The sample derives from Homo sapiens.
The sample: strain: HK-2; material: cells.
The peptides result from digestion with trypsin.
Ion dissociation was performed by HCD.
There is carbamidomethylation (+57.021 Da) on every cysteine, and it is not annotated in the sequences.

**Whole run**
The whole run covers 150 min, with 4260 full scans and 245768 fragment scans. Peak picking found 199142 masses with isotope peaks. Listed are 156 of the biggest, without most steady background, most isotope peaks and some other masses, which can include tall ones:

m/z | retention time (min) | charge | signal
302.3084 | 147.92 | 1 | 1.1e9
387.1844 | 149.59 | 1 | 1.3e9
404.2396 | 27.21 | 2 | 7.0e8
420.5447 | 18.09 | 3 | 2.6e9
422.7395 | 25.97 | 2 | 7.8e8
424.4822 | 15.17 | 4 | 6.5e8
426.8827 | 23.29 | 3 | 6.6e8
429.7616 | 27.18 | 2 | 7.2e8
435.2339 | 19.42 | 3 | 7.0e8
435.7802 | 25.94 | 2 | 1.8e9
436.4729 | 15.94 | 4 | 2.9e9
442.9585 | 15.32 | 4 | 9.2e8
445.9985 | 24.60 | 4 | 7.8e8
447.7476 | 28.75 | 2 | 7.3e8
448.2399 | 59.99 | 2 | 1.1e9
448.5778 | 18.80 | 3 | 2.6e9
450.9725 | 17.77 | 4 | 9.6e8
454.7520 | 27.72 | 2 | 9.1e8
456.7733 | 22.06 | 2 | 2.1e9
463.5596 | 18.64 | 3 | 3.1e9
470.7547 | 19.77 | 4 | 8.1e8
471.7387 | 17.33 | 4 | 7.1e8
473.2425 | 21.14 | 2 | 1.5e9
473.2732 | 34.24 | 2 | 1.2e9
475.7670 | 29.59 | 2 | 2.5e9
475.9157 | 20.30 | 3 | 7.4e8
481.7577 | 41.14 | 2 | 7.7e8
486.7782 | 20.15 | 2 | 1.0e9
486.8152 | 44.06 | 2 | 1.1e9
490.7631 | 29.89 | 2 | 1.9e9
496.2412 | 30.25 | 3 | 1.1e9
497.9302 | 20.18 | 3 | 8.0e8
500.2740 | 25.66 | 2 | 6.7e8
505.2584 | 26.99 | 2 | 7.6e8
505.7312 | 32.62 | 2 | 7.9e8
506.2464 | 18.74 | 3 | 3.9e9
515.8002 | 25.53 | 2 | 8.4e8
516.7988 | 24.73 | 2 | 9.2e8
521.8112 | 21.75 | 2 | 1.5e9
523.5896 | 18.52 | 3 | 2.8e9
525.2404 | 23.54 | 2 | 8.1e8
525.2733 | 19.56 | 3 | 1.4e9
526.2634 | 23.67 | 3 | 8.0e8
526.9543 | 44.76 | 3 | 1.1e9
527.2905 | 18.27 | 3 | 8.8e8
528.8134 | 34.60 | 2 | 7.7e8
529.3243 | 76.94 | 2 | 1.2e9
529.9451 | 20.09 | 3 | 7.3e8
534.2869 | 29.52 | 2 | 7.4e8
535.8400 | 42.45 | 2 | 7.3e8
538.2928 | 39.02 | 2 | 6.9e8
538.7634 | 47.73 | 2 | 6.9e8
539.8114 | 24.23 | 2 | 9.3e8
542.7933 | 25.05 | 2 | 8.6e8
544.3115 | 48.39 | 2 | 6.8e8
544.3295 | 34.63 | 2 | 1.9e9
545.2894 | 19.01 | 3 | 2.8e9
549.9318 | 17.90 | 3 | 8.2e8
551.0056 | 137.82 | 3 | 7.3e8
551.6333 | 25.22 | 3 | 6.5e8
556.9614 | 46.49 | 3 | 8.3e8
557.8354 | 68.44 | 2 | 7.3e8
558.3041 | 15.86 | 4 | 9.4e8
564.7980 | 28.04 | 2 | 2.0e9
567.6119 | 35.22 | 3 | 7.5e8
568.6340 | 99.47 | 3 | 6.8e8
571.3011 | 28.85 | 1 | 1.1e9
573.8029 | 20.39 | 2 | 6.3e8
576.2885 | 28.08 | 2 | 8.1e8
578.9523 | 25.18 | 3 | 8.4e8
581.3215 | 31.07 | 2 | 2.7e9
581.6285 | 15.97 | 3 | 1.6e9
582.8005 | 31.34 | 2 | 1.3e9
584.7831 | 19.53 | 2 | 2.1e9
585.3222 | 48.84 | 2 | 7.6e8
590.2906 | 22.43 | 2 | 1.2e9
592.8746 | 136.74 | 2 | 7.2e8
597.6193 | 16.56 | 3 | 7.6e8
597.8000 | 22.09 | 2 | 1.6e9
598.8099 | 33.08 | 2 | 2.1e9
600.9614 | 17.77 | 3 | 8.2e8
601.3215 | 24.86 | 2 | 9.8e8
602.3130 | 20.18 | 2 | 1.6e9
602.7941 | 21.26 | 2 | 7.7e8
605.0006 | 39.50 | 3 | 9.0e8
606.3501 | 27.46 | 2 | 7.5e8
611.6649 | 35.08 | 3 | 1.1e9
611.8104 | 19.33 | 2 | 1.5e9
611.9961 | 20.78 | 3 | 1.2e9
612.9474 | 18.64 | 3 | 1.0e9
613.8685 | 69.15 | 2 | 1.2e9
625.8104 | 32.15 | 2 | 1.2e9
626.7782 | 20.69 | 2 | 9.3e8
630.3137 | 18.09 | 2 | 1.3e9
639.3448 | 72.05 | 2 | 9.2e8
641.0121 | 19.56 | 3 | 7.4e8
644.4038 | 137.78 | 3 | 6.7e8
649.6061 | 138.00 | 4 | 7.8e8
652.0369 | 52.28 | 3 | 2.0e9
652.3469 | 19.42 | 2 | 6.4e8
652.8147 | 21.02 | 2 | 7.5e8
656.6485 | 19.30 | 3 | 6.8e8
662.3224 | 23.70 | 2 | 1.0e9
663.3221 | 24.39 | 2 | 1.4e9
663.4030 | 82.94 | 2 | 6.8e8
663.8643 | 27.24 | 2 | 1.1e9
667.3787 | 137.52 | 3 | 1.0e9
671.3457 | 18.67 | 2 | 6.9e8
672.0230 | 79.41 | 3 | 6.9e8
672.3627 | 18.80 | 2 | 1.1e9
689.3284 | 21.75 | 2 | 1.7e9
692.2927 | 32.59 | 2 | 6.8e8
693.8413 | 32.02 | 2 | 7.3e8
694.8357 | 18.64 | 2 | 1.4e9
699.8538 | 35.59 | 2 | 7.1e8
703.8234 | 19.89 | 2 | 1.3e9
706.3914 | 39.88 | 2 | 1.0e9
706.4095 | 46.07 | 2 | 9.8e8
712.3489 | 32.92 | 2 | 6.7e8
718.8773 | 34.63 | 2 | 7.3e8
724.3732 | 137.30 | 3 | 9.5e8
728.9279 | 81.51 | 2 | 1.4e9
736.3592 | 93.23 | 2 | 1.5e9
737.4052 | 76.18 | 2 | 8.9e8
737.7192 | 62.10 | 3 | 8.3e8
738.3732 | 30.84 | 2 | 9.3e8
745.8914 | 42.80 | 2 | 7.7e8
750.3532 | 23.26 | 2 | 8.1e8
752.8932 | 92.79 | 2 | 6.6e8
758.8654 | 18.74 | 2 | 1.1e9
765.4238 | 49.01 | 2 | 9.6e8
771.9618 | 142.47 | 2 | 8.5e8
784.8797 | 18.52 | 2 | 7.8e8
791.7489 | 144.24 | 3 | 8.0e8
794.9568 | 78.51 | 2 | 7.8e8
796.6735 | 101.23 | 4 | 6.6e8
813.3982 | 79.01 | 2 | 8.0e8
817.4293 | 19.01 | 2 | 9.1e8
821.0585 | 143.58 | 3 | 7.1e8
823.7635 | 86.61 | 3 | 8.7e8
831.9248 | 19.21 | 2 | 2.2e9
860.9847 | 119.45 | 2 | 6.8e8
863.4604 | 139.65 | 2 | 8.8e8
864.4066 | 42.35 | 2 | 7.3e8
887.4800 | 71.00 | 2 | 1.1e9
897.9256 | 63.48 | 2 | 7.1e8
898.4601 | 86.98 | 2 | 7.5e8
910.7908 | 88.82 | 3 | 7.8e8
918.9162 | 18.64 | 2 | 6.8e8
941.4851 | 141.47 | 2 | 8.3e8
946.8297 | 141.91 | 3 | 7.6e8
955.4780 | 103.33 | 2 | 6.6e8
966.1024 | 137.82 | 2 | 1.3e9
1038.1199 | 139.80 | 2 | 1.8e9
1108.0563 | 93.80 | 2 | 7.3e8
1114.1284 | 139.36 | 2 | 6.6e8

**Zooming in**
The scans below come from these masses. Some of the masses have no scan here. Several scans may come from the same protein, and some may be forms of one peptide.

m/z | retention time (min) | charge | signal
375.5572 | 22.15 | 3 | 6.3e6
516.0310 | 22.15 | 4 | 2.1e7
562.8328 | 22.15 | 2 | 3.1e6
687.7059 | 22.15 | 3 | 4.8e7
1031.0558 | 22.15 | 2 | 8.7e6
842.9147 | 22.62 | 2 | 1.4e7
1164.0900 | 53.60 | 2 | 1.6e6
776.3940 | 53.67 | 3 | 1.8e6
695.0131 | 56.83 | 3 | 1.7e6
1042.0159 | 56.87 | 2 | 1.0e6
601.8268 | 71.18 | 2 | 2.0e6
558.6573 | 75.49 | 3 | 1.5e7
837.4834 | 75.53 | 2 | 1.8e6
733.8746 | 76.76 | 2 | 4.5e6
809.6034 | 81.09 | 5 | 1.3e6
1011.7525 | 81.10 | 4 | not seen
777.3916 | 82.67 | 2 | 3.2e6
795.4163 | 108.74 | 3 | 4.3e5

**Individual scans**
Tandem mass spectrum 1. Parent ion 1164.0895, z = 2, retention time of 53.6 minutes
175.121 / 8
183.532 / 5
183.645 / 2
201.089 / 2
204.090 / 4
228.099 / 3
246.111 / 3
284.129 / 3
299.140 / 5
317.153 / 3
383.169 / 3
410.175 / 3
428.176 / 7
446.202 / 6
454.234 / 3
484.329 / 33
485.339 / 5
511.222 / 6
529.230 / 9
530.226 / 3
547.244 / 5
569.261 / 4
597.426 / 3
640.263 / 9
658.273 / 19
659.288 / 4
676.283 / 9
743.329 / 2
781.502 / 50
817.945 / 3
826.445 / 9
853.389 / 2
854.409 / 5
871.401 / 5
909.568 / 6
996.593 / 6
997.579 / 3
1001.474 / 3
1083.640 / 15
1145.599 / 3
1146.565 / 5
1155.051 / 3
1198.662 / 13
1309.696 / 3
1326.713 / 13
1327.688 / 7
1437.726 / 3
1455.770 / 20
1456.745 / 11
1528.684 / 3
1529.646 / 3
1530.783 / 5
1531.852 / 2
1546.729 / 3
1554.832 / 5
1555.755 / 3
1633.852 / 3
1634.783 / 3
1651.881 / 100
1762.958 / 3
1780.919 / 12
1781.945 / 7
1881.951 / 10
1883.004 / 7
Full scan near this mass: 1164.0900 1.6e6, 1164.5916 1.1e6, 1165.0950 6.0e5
Best match: SGTAETEPVEQDSSQPSLPLVR [0.99]
Peak annotations: y1 = 175.121 | AE internal = 201.089 | b3-H2O = 228.099 | b3 = 246.111 | b4-H2O = 299.140 | b4 = 317.153 | b5-H2O = 428.176 | PVEQ internal = 454.234 | y4 = 484.329 | b6-H2O = 529.230 | b6 = 547.244 | PVEQD internal = 569.261 | b7-H2O = 658.273 | b7 = 676.283 | y7 = 781.502 | y15++ = 826.445 | b9-H2O = 854.409 | y8 = 909.568 | y9 = 996.593 | y10 = 1083.640 | y11 = 1198.662 | y12-NH3 = 1309.696 | y12 = 1326.713 | y13 = 1455.770 | b15-NH3 = 1529.646 | y14 = 1554.832 | y15-H2O = 1633.852 | y15 = 1651.881 | y16 = 1780.919

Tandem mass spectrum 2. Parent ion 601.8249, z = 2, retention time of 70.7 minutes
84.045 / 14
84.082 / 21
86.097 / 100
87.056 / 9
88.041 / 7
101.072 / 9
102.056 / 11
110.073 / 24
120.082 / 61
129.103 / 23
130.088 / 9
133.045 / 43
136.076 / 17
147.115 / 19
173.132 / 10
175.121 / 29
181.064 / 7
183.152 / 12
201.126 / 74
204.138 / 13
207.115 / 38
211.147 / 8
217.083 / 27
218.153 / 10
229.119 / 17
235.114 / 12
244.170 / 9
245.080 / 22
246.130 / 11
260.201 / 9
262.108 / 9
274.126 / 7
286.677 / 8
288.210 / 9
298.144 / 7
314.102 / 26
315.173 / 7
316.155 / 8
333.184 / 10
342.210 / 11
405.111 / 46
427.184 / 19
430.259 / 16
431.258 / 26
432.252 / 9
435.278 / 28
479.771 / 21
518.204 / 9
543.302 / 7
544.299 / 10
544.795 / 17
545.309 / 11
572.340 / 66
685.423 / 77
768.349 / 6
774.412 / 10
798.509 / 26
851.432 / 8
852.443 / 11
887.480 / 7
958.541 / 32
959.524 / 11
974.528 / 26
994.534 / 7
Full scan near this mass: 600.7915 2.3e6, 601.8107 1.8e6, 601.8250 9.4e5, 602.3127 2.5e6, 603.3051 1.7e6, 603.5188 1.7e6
Best match: DISLDNLVEGK [0.95]
Peak annotations: imm E-H2O = 84.045 | imm K-NH3 = 84.082 | imm L/I = 86.097 | imm N = 87.056 | a1 = 88.041 | imm E = 102.056 | y1-H2O = 129.103 | y1-NH3 = 130.088 | y1 = 147.115 | a2 = 201.126 | y2 = 204.138 | b2 = 229.119 | b3-H2O = 298.144 | y3-H2O = 315.173 | b3 = 316.155 | y3 = 333.184 | LVE internal = 342.210 | y4 = 432.252 | y7 = 774.412 | y9 = 974.528

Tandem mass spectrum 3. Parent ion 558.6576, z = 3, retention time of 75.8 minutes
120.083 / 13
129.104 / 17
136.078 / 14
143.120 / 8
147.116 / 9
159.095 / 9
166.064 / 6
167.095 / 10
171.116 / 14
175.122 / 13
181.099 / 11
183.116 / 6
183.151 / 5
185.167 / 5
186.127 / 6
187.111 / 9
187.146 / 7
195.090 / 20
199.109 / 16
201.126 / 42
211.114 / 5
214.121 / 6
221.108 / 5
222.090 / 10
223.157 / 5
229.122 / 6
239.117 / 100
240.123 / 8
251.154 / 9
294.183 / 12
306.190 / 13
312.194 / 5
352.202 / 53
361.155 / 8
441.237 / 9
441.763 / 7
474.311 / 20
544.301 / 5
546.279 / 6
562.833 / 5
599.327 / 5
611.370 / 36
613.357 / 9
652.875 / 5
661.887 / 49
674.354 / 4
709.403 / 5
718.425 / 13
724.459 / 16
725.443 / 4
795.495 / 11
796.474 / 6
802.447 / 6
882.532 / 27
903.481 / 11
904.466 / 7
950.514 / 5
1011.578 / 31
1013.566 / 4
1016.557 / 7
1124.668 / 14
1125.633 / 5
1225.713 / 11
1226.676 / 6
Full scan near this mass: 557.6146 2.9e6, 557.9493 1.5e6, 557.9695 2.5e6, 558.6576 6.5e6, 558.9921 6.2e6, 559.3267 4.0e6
Best match: THLPTIESAIHSVLR [0.99]
Peak annotations: PT-CO internal = 171.116 | y1 = 175.122 | PT-H2O internal = 181.099 | SV internal = 187.111 | PT internal = 199.109 | b2-H2O = 221.108 | HL-CO internal = 223.157 | b2 = 239.117 | HL internal = 251.154 | LPT-H2O internal = 294.183 | y5++ = 306.190 | LPT internal = 312.194 | b3 = 352.202 | y8++ = 441.763 | y4 = 474.311 | y10++ = 562.833 | y5 = 611.370 | y11++ = 613.357 | y12-H2O++ = 652.875 | y12++ = 661.887 | y13++ = 718.425 | y6 = 724.459 | y7 = 795.495 | y8 = 882.532 | b9 = 950.514 | y9 = 1011.578 | y10 = 1124.668 | y11 = 1225.713

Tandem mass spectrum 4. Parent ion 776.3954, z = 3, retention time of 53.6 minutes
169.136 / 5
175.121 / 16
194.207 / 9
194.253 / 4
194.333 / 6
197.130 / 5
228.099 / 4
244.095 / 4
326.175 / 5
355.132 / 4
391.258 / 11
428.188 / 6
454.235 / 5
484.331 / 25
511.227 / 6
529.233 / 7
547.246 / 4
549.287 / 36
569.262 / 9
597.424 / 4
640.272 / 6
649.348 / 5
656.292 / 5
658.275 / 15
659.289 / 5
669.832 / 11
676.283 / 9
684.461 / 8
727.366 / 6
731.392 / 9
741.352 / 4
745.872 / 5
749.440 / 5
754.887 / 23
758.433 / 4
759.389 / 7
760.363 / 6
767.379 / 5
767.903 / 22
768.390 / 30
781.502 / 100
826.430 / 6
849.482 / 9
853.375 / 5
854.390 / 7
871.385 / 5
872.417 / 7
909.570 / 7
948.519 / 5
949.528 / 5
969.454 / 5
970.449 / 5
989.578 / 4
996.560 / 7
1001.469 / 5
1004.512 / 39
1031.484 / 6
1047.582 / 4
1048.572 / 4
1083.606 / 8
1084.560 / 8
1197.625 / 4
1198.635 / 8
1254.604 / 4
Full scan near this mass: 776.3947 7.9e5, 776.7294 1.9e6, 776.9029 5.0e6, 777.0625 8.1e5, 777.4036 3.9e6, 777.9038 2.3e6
The same neutral mass as scan 1, in a different charge state and at about the same time. Recurring here: scan 1's b6, b7, y1, y4, y7, y8, y11 and y15++.
Best match: SGTAETEPVEQDSSQPSLPLVR [0.90]
Peak annotations: y1 = 175.121 | b3-H2O = 228.099 | EPV internal = 326.175 | y7++ = 391.258 | b5-H2O = 428.188 | PVEQ internal = 454.235 | y4 = 484.331 | b6-H2O = 529.233 | b6 = 547.246 | PVEQD internal = 569.262 | y5 = 597.424 | PVEQDS internal = 656.292 | b7-H2O = 658.275 | b7 = 676.283 | y6 = 684.461 | y7 = 781.502 | y15++ = 826.430 | b9-H2O = 854.390 | b9 = 872.417 | y8 = 909.570 | b10 = 1001.469 | y10 = 1083.606 | y11 = 1198.635

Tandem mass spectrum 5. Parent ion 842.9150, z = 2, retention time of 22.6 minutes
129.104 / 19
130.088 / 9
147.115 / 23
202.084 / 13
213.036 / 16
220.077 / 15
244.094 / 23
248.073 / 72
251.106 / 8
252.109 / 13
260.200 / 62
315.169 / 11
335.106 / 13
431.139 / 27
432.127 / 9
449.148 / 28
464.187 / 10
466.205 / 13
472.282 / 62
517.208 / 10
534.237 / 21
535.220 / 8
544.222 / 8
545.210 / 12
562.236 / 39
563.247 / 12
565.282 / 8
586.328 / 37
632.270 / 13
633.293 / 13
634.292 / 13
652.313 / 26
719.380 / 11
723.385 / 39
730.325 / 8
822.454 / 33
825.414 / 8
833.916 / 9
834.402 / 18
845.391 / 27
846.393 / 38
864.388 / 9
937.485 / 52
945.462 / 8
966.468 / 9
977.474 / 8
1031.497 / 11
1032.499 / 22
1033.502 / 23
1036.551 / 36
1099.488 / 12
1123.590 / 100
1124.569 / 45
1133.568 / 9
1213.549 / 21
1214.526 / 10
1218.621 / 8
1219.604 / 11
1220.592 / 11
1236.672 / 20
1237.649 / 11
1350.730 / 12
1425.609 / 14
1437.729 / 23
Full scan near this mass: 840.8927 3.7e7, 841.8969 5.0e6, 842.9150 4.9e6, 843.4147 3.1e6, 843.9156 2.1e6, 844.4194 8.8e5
Best match: no confident match

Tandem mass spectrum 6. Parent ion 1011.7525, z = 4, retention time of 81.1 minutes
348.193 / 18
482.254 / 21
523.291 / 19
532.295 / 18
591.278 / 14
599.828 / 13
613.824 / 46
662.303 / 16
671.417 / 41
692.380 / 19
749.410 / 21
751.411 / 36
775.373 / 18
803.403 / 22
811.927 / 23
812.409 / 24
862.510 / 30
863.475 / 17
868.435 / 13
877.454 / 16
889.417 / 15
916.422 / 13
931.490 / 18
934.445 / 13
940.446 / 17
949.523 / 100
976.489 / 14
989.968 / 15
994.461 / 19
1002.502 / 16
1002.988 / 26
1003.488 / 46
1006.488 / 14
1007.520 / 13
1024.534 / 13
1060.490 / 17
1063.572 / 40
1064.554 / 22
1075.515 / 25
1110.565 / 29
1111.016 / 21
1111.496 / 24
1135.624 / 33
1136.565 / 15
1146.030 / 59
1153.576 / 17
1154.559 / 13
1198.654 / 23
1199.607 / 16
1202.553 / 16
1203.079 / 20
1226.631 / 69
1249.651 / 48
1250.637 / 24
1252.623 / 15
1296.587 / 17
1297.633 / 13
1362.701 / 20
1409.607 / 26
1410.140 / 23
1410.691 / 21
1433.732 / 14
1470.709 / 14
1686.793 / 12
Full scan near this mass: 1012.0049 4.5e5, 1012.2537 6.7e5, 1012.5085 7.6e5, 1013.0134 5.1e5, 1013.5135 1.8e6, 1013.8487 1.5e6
Best match: RHSTPIGISNYPESTIATSDVMSESMVETHDPILGSGK [0.90]
Peak annotations: y4 = 348.193 | b4 = 482.254 | b10++ = 532.295 | b11++ = 613.824 | y7 = 671.417 | b6 = 692.380 | b7 = 749.410 | b16-H2O++ = 868.435 | b16++ = 877.454 | b9 = 949.523 | y28+++ = 994.461 | y10-NH3 = 1007.520 | y10 = 1024.534 | b10 = 1063.572 | y11-NH3 = 1136.565 | y22++ = 1146.030 | y11 = 1153.576 | y23++ = 1202.553 | b11 = 1226.631 | y25++ = 1296.587 | y14 = 1470.709 | y16 = 1686.793

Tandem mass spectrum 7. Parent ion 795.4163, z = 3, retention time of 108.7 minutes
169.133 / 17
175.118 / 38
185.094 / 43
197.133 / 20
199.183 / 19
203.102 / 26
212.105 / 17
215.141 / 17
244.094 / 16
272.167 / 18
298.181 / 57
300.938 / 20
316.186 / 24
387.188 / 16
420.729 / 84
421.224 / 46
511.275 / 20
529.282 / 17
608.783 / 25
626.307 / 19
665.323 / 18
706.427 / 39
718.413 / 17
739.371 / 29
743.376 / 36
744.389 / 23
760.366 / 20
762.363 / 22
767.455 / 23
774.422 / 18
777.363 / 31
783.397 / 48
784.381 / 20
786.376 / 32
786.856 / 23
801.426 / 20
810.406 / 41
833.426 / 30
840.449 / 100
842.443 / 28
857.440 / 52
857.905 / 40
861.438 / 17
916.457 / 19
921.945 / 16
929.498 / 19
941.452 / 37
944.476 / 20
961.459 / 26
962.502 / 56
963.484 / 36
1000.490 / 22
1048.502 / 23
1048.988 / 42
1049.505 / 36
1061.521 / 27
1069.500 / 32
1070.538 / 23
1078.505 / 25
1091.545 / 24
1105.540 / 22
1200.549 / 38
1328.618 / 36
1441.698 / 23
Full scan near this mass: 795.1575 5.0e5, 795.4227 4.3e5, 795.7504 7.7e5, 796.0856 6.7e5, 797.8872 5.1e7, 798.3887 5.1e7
Best match: TTLLQTDAVLQMQMAIDQAHR [0.99]
Peak annotations: y1 = 175.118 | b2-H2O = 185.094 | b2 = 203.102 | b3-H2O = 298.181 | b3 = 316.186 | TDAV internal = 387.188 | y4 = 511.275 | y5 = 626.307 | y6 = 739.371 | y13-NH3++ = 762.363 | y7 = 810.406 | y8 = 941.452 | y9 = 1069.500 | y19++ = 1091.545 | b20++ = 1105.540 | y10 = 1200.549 | y11 = 1328.618 | y12 = 1441.698

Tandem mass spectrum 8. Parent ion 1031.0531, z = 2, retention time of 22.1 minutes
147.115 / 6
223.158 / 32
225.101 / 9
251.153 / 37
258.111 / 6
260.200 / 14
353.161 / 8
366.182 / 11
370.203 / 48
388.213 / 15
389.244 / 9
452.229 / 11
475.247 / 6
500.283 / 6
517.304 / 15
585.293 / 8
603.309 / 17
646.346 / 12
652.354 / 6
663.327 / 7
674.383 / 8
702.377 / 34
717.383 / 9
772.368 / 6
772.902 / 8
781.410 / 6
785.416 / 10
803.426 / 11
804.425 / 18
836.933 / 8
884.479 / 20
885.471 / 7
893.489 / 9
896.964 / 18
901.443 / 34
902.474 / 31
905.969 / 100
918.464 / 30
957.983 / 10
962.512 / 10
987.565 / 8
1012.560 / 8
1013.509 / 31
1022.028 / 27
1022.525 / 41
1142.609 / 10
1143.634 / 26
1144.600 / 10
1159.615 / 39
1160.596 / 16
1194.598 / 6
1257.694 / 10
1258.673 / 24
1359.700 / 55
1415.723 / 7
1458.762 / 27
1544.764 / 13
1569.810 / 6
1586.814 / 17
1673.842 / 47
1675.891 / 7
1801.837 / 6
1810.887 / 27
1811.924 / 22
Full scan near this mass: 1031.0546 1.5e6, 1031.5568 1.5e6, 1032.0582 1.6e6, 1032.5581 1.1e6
Best match: HIHSQVTVQINSAEQEIK [0.99]
Peak annotations: y1 = 147.115 | a2 = 223.158 | HS internal = 225.101 | b2 = 251.153 | EQ internal = 258.111 | y2 = 260.200 | HSQ internal = 353.161 | b3-H2O = 370.203 | b3 = 388.213 | y3 = 389.244 | HSQV internal = 452.229 | b4 = 475.247 | y4-NH3 = 500.283 | y4 = 517.304 | b5-H2O = 585.293 | b5 = 603.309 | y5 = 646.346 | a6 = 674.383 | b6 = 702.377 | y6 = 717.383 | b14++ = 772.902 | b7-H2O = 785.416 | b7 = 803.426 | y7 = 804.425 | b15++ = 836.933 | b8-H2O = 884.479 | b8-NH3 = 885.471 | y16-H2O++ = 896.964 | b16++ = 901.443 | b8 = 902.474 | y16++ = 905.969 | y8 = 918.464 | b17++ = 957.983 | y17++ = 962.512 | b9-H2O = 1012.560 | b9-NH3 = 1013.509 | precursor-H2O++ = 1022.028 | precursor-NH3++ = 1022.525 | b10 = 1143.634 | y10 = 1159.615 | b11 = 1257.694 | y11 = 1258.673 | y12 = 1359.700 | b13 = 1415.723 | y13 = 1458.762 | b14 = 1544.764 | y14-NH3 = 1569.810

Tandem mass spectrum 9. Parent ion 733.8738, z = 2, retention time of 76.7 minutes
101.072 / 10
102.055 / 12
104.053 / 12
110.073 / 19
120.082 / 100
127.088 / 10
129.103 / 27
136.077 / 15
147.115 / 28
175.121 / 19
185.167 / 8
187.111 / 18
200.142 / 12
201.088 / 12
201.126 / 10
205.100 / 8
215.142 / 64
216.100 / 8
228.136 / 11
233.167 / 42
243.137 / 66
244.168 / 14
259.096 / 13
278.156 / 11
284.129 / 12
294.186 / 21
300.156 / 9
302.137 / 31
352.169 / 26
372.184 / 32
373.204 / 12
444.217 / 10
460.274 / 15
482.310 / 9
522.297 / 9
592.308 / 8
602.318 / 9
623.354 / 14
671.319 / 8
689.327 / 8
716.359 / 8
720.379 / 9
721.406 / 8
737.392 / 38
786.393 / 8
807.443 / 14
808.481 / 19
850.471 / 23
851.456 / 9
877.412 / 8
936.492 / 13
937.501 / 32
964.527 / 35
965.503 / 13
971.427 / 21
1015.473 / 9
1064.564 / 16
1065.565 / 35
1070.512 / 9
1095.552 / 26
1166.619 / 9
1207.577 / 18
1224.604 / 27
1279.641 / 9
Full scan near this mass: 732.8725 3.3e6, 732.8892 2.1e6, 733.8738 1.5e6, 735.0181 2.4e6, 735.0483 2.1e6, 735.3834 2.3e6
Best match: LEEMNINTDIFK [0.99]
Peak annotations: imm E = 102.055 | imm M = 104.053 | imm F = 120.082 | y1-H2O = 129.103 | y1 = 147.115 | a2 = 215.142 | b2 = 243.137 | y2 = 294.186 | b3 = 372.184 | INTD internal = 444.217 | y4 = 522.297 | y5 = 623.354 | y6 = 737.392 | y7 = 850.471 | y8 = 964.527 | y9 = 1095.552 | y10-NH3 = 1207.577 | y10 = 1224.604

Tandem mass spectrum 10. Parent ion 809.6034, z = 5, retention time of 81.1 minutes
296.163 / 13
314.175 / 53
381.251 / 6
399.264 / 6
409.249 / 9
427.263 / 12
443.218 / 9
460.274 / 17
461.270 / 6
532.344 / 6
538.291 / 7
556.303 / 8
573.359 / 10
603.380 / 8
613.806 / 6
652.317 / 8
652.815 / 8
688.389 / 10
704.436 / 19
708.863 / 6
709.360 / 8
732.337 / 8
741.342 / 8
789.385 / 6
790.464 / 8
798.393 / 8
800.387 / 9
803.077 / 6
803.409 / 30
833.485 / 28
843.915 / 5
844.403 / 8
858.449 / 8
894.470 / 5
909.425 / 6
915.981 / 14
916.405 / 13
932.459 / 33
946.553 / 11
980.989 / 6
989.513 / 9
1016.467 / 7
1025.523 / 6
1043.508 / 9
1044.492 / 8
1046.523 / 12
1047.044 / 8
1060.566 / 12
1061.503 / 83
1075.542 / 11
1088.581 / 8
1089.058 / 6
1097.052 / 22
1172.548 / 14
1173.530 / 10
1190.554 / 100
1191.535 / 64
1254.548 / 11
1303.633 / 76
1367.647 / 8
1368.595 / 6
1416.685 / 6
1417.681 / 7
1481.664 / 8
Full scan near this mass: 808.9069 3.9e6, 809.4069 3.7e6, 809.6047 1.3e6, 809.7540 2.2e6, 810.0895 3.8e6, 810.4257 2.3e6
Best match: RHSTPIGISNYPESTIATSDVMSESMVETHDPILGSGK [0.60]; alternatively anything else [0.40]
Peak annotations: y5 = 461.270 | b11++ = 613.806 | y15++ = 800.387 | y16++ = 843.915 | y17++ = 909.425 | y19++ = 1016.467 | b10-NH3 = 1046.523 | y30+++ = 1061.503

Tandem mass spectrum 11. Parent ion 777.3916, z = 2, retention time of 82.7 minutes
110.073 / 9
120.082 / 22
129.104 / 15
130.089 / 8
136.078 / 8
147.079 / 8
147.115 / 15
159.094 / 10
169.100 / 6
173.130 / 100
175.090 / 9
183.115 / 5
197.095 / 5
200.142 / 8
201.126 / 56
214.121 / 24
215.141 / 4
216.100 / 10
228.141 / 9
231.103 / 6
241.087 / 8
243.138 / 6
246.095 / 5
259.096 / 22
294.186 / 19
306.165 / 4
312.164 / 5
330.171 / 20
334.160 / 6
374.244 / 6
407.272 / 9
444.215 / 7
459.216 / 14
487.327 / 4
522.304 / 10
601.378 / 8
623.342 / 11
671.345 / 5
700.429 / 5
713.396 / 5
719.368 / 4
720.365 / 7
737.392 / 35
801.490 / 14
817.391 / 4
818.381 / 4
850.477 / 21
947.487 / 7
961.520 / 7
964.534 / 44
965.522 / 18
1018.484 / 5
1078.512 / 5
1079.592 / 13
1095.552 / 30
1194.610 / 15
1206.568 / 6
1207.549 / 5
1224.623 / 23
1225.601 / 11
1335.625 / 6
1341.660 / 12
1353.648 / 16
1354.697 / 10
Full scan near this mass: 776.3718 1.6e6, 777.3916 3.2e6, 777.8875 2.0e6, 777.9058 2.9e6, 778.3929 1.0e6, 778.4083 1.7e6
Compared with scan 9, the neutral mass is about 87.04 Da heavier. Recurring here: that scan's y2, y4, y5, y6, y7, y8, y9 and y10. Moved by the same mass: that scan's b2 to 330.171 (b3 here), b3 to 459.216 (b4 here).
Best match: SLEEMNINTDIFK [0.99]
Peak annotations: imm F = 120.082 | y1-H2O = 129.104 | y1-NH3 = 130.089 | y1 = 147.115 | a2 = 173.130 | b2-H2O = 183.115 | b2 = 201.126 | LE-CO internal = 215.141 | NT internal = 216.100 | EE-CO internal = 231.103 | EE-H2O internal = 241.087 | LE internal = 243.138 | MN internal = 246.095 | EE internal = 259.096 | y2 = 294.186 | b3-H2O = 312.164 | b3 = 330.171 | y3 = 407.272 | INTD internal = 444.215 | b4 = 459.216 | y4 = 522.304 | y5 = 623.342 | y6-NH3 = 720.365 | y6 = 737.392 | b7 = 817.391 | y7 = 850.477 | y8-NH3 = 947.487 | y8 = 964.534 | y9 = 1095.552 | y10 = 1224.623 | y11-H2O = 1335.625 | y11 = 1353.648
Probable second peptide in the scan: VNFDDYTVNLGGLK (2+, m/z 777.90): b2 = 214.121 | y4 = 374.244 | y5 = 487.327 | y6 = 601.378 | y8 = 801.490 | y10 = 1079.592 | y11 = 1194.610

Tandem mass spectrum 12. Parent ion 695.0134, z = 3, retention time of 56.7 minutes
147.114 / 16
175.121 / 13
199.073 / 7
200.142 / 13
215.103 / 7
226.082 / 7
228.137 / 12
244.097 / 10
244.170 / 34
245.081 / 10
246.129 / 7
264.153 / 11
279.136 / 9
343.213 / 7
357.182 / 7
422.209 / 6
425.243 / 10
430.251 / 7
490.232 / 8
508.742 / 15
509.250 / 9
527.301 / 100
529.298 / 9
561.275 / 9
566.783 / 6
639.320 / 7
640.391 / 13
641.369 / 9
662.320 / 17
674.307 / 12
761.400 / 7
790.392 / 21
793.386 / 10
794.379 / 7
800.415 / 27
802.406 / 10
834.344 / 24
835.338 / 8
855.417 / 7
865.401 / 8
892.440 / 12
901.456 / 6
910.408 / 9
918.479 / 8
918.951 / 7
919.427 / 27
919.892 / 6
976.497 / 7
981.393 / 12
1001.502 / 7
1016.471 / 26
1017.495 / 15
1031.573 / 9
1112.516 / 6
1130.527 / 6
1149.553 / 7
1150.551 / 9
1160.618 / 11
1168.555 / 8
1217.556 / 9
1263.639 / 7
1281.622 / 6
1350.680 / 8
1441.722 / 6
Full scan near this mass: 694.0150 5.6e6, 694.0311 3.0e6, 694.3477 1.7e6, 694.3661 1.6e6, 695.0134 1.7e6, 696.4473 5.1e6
Best match: ENPVLDVVSNPEQTAGEER [0.90]
Peak annotations: y1 = 175.121 | b2-H2O = 226.082 | b2 = 244.097 | b4-H2O = 422.209 | y4 = 490.232 | y9++ = 508.742 | y5 = 561.275 | y6 = 662.320 | y7 = 790.392 | y8 = 919.427 | y9 = 1016.471 | y10-H2O = 1112.516 | y10 = 1130.527 | y11 = 1217.556

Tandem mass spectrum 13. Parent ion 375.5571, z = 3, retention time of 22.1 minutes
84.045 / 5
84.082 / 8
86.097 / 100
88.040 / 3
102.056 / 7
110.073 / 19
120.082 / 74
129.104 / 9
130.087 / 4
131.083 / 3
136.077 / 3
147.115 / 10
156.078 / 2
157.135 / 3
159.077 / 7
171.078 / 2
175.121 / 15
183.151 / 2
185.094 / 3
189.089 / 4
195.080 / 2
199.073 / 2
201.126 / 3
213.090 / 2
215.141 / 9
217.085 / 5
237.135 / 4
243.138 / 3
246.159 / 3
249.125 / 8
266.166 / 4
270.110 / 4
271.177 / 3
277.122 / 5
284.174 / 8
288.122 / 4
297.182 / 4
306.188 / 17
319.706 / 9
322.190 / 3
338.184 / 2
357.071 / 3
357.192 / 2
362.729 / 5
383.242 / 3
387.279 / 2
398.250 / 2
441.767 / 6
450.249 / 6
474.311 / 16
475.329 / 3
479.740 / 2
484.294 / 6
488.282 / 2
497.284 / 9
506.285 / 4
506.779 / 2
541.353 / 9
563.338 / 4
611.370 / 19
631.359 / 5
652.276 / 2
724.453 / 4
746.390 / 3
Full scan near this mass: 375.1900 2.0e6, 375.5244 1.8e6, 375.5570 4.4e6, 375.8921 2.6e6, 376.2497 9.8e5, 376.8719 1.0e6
Against scan 3, this peptide measures about 549.30 Da lighter. Shared peaks include scan 3's y1, y4, y5, y5++, y6 and y8++.
Best match: IESAIHSVLR [0.99]
Peak annotations: imm E-H2O = 84.045 | imm L/I = 86.097 | imm E = 102.056 | imm H = 110.073 | SA-CO internal = 131.083 | SA internal = 159.077 | y1 = 175.121 | ES-CO internal = 189.089 | ES-H2O internal = 199.073 | a2 = 215.141 | ES internal = 217.085 | b2 = 243.138 | ESA-H2O internal = 270.110 | y2-NH3 = 271.177 | ESA internal = 288.122 | y5-H2O++ = 297.182 | y5++ = 306.188 | AIH internal = 322.190 | IHS internal = 338.184 | y6++ = 362.729 | y3 = 387.279 | y7++ = 398.250 | y8++ = 441.767 | y4 = 474.311 | y9-H2O++ = 497.284 | y9++ = 506.285 | y5 = 611.370 | y6 = 724.453

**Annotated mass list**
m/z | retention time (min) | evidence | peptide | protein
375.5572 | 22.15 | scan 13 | IESAIHSVLR | IKBIP
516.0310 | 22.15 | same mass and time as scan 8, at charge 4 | HIHSQVTVQINSAEQEIK | IKBIP
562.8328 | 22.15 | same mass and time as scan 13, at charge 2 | IESAIHSVLR | IKBIP
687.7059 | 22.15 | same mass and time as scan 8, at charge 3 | HIHSQVTVQINSAEQEIK | IKBIP
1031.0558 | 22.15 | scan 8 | HIHSQVTVQINSAEQEIK | IKBIP
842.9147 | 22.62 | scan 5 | unknown | -
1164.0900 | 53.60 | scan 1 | SGTAETEPVEQDSSQPSLPLVR | TP53BP1
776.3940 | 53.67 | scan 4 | SGTAETEPVEQDSSQPSLPLVR | TP53BP1
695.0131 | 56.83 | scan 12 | ENPVLDVVSNPEQTAGEER | TP53BP1
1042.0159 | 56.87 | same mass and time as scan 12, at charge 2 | ENPVLDVVSNPEQTAGEER | TP53BP1
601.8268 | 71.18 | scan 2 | DISLDNLVEGK | TP53BP1
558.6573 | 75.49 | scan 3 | THLPTIESAIHSVLR | IKBIP
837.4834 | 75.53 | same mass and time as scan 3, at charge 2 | THLPTIESAIHSVLR | IKBIP
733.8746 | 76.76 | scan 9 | LEEMNINTDIFK | IKBIP
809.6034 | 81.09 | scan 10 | RHSTPIGISNYPESTIATSDVMSESMVETHDPILGSGK (uncertain) | TP53BP1, if the peptide is right
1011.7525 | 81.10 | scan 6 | RHSTPIGISNYPESTIATSDVMSESMVETHDPILGSGK | TP53BP1
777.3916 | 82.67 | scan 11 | SLEEMNINTDIFK | IKBIP
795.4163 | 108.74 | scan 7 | TTLLQTDAVLQMQMAIDQAHR | HERC4

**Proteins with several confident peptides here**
- Scans 1, 2, 4, 6 and 12: 4 peptides of TP53-binding protein 1 (TP53BP1, Q12888). These scans cover residues 55-73, 818-839, 935-972 and 1616-1626 of its 1972 residues. Scan 10 may belong here too.
- Scans 3, 8, 9, 11 and 13: 5 peptides of Isoform 4 of Inhibitor of nuclear factor kappa-B kinase-interacting protein (IKBIP, Q70UQ0-4). These scans cover residues 162-174, 179-196 and 271-285 of its 377 residues.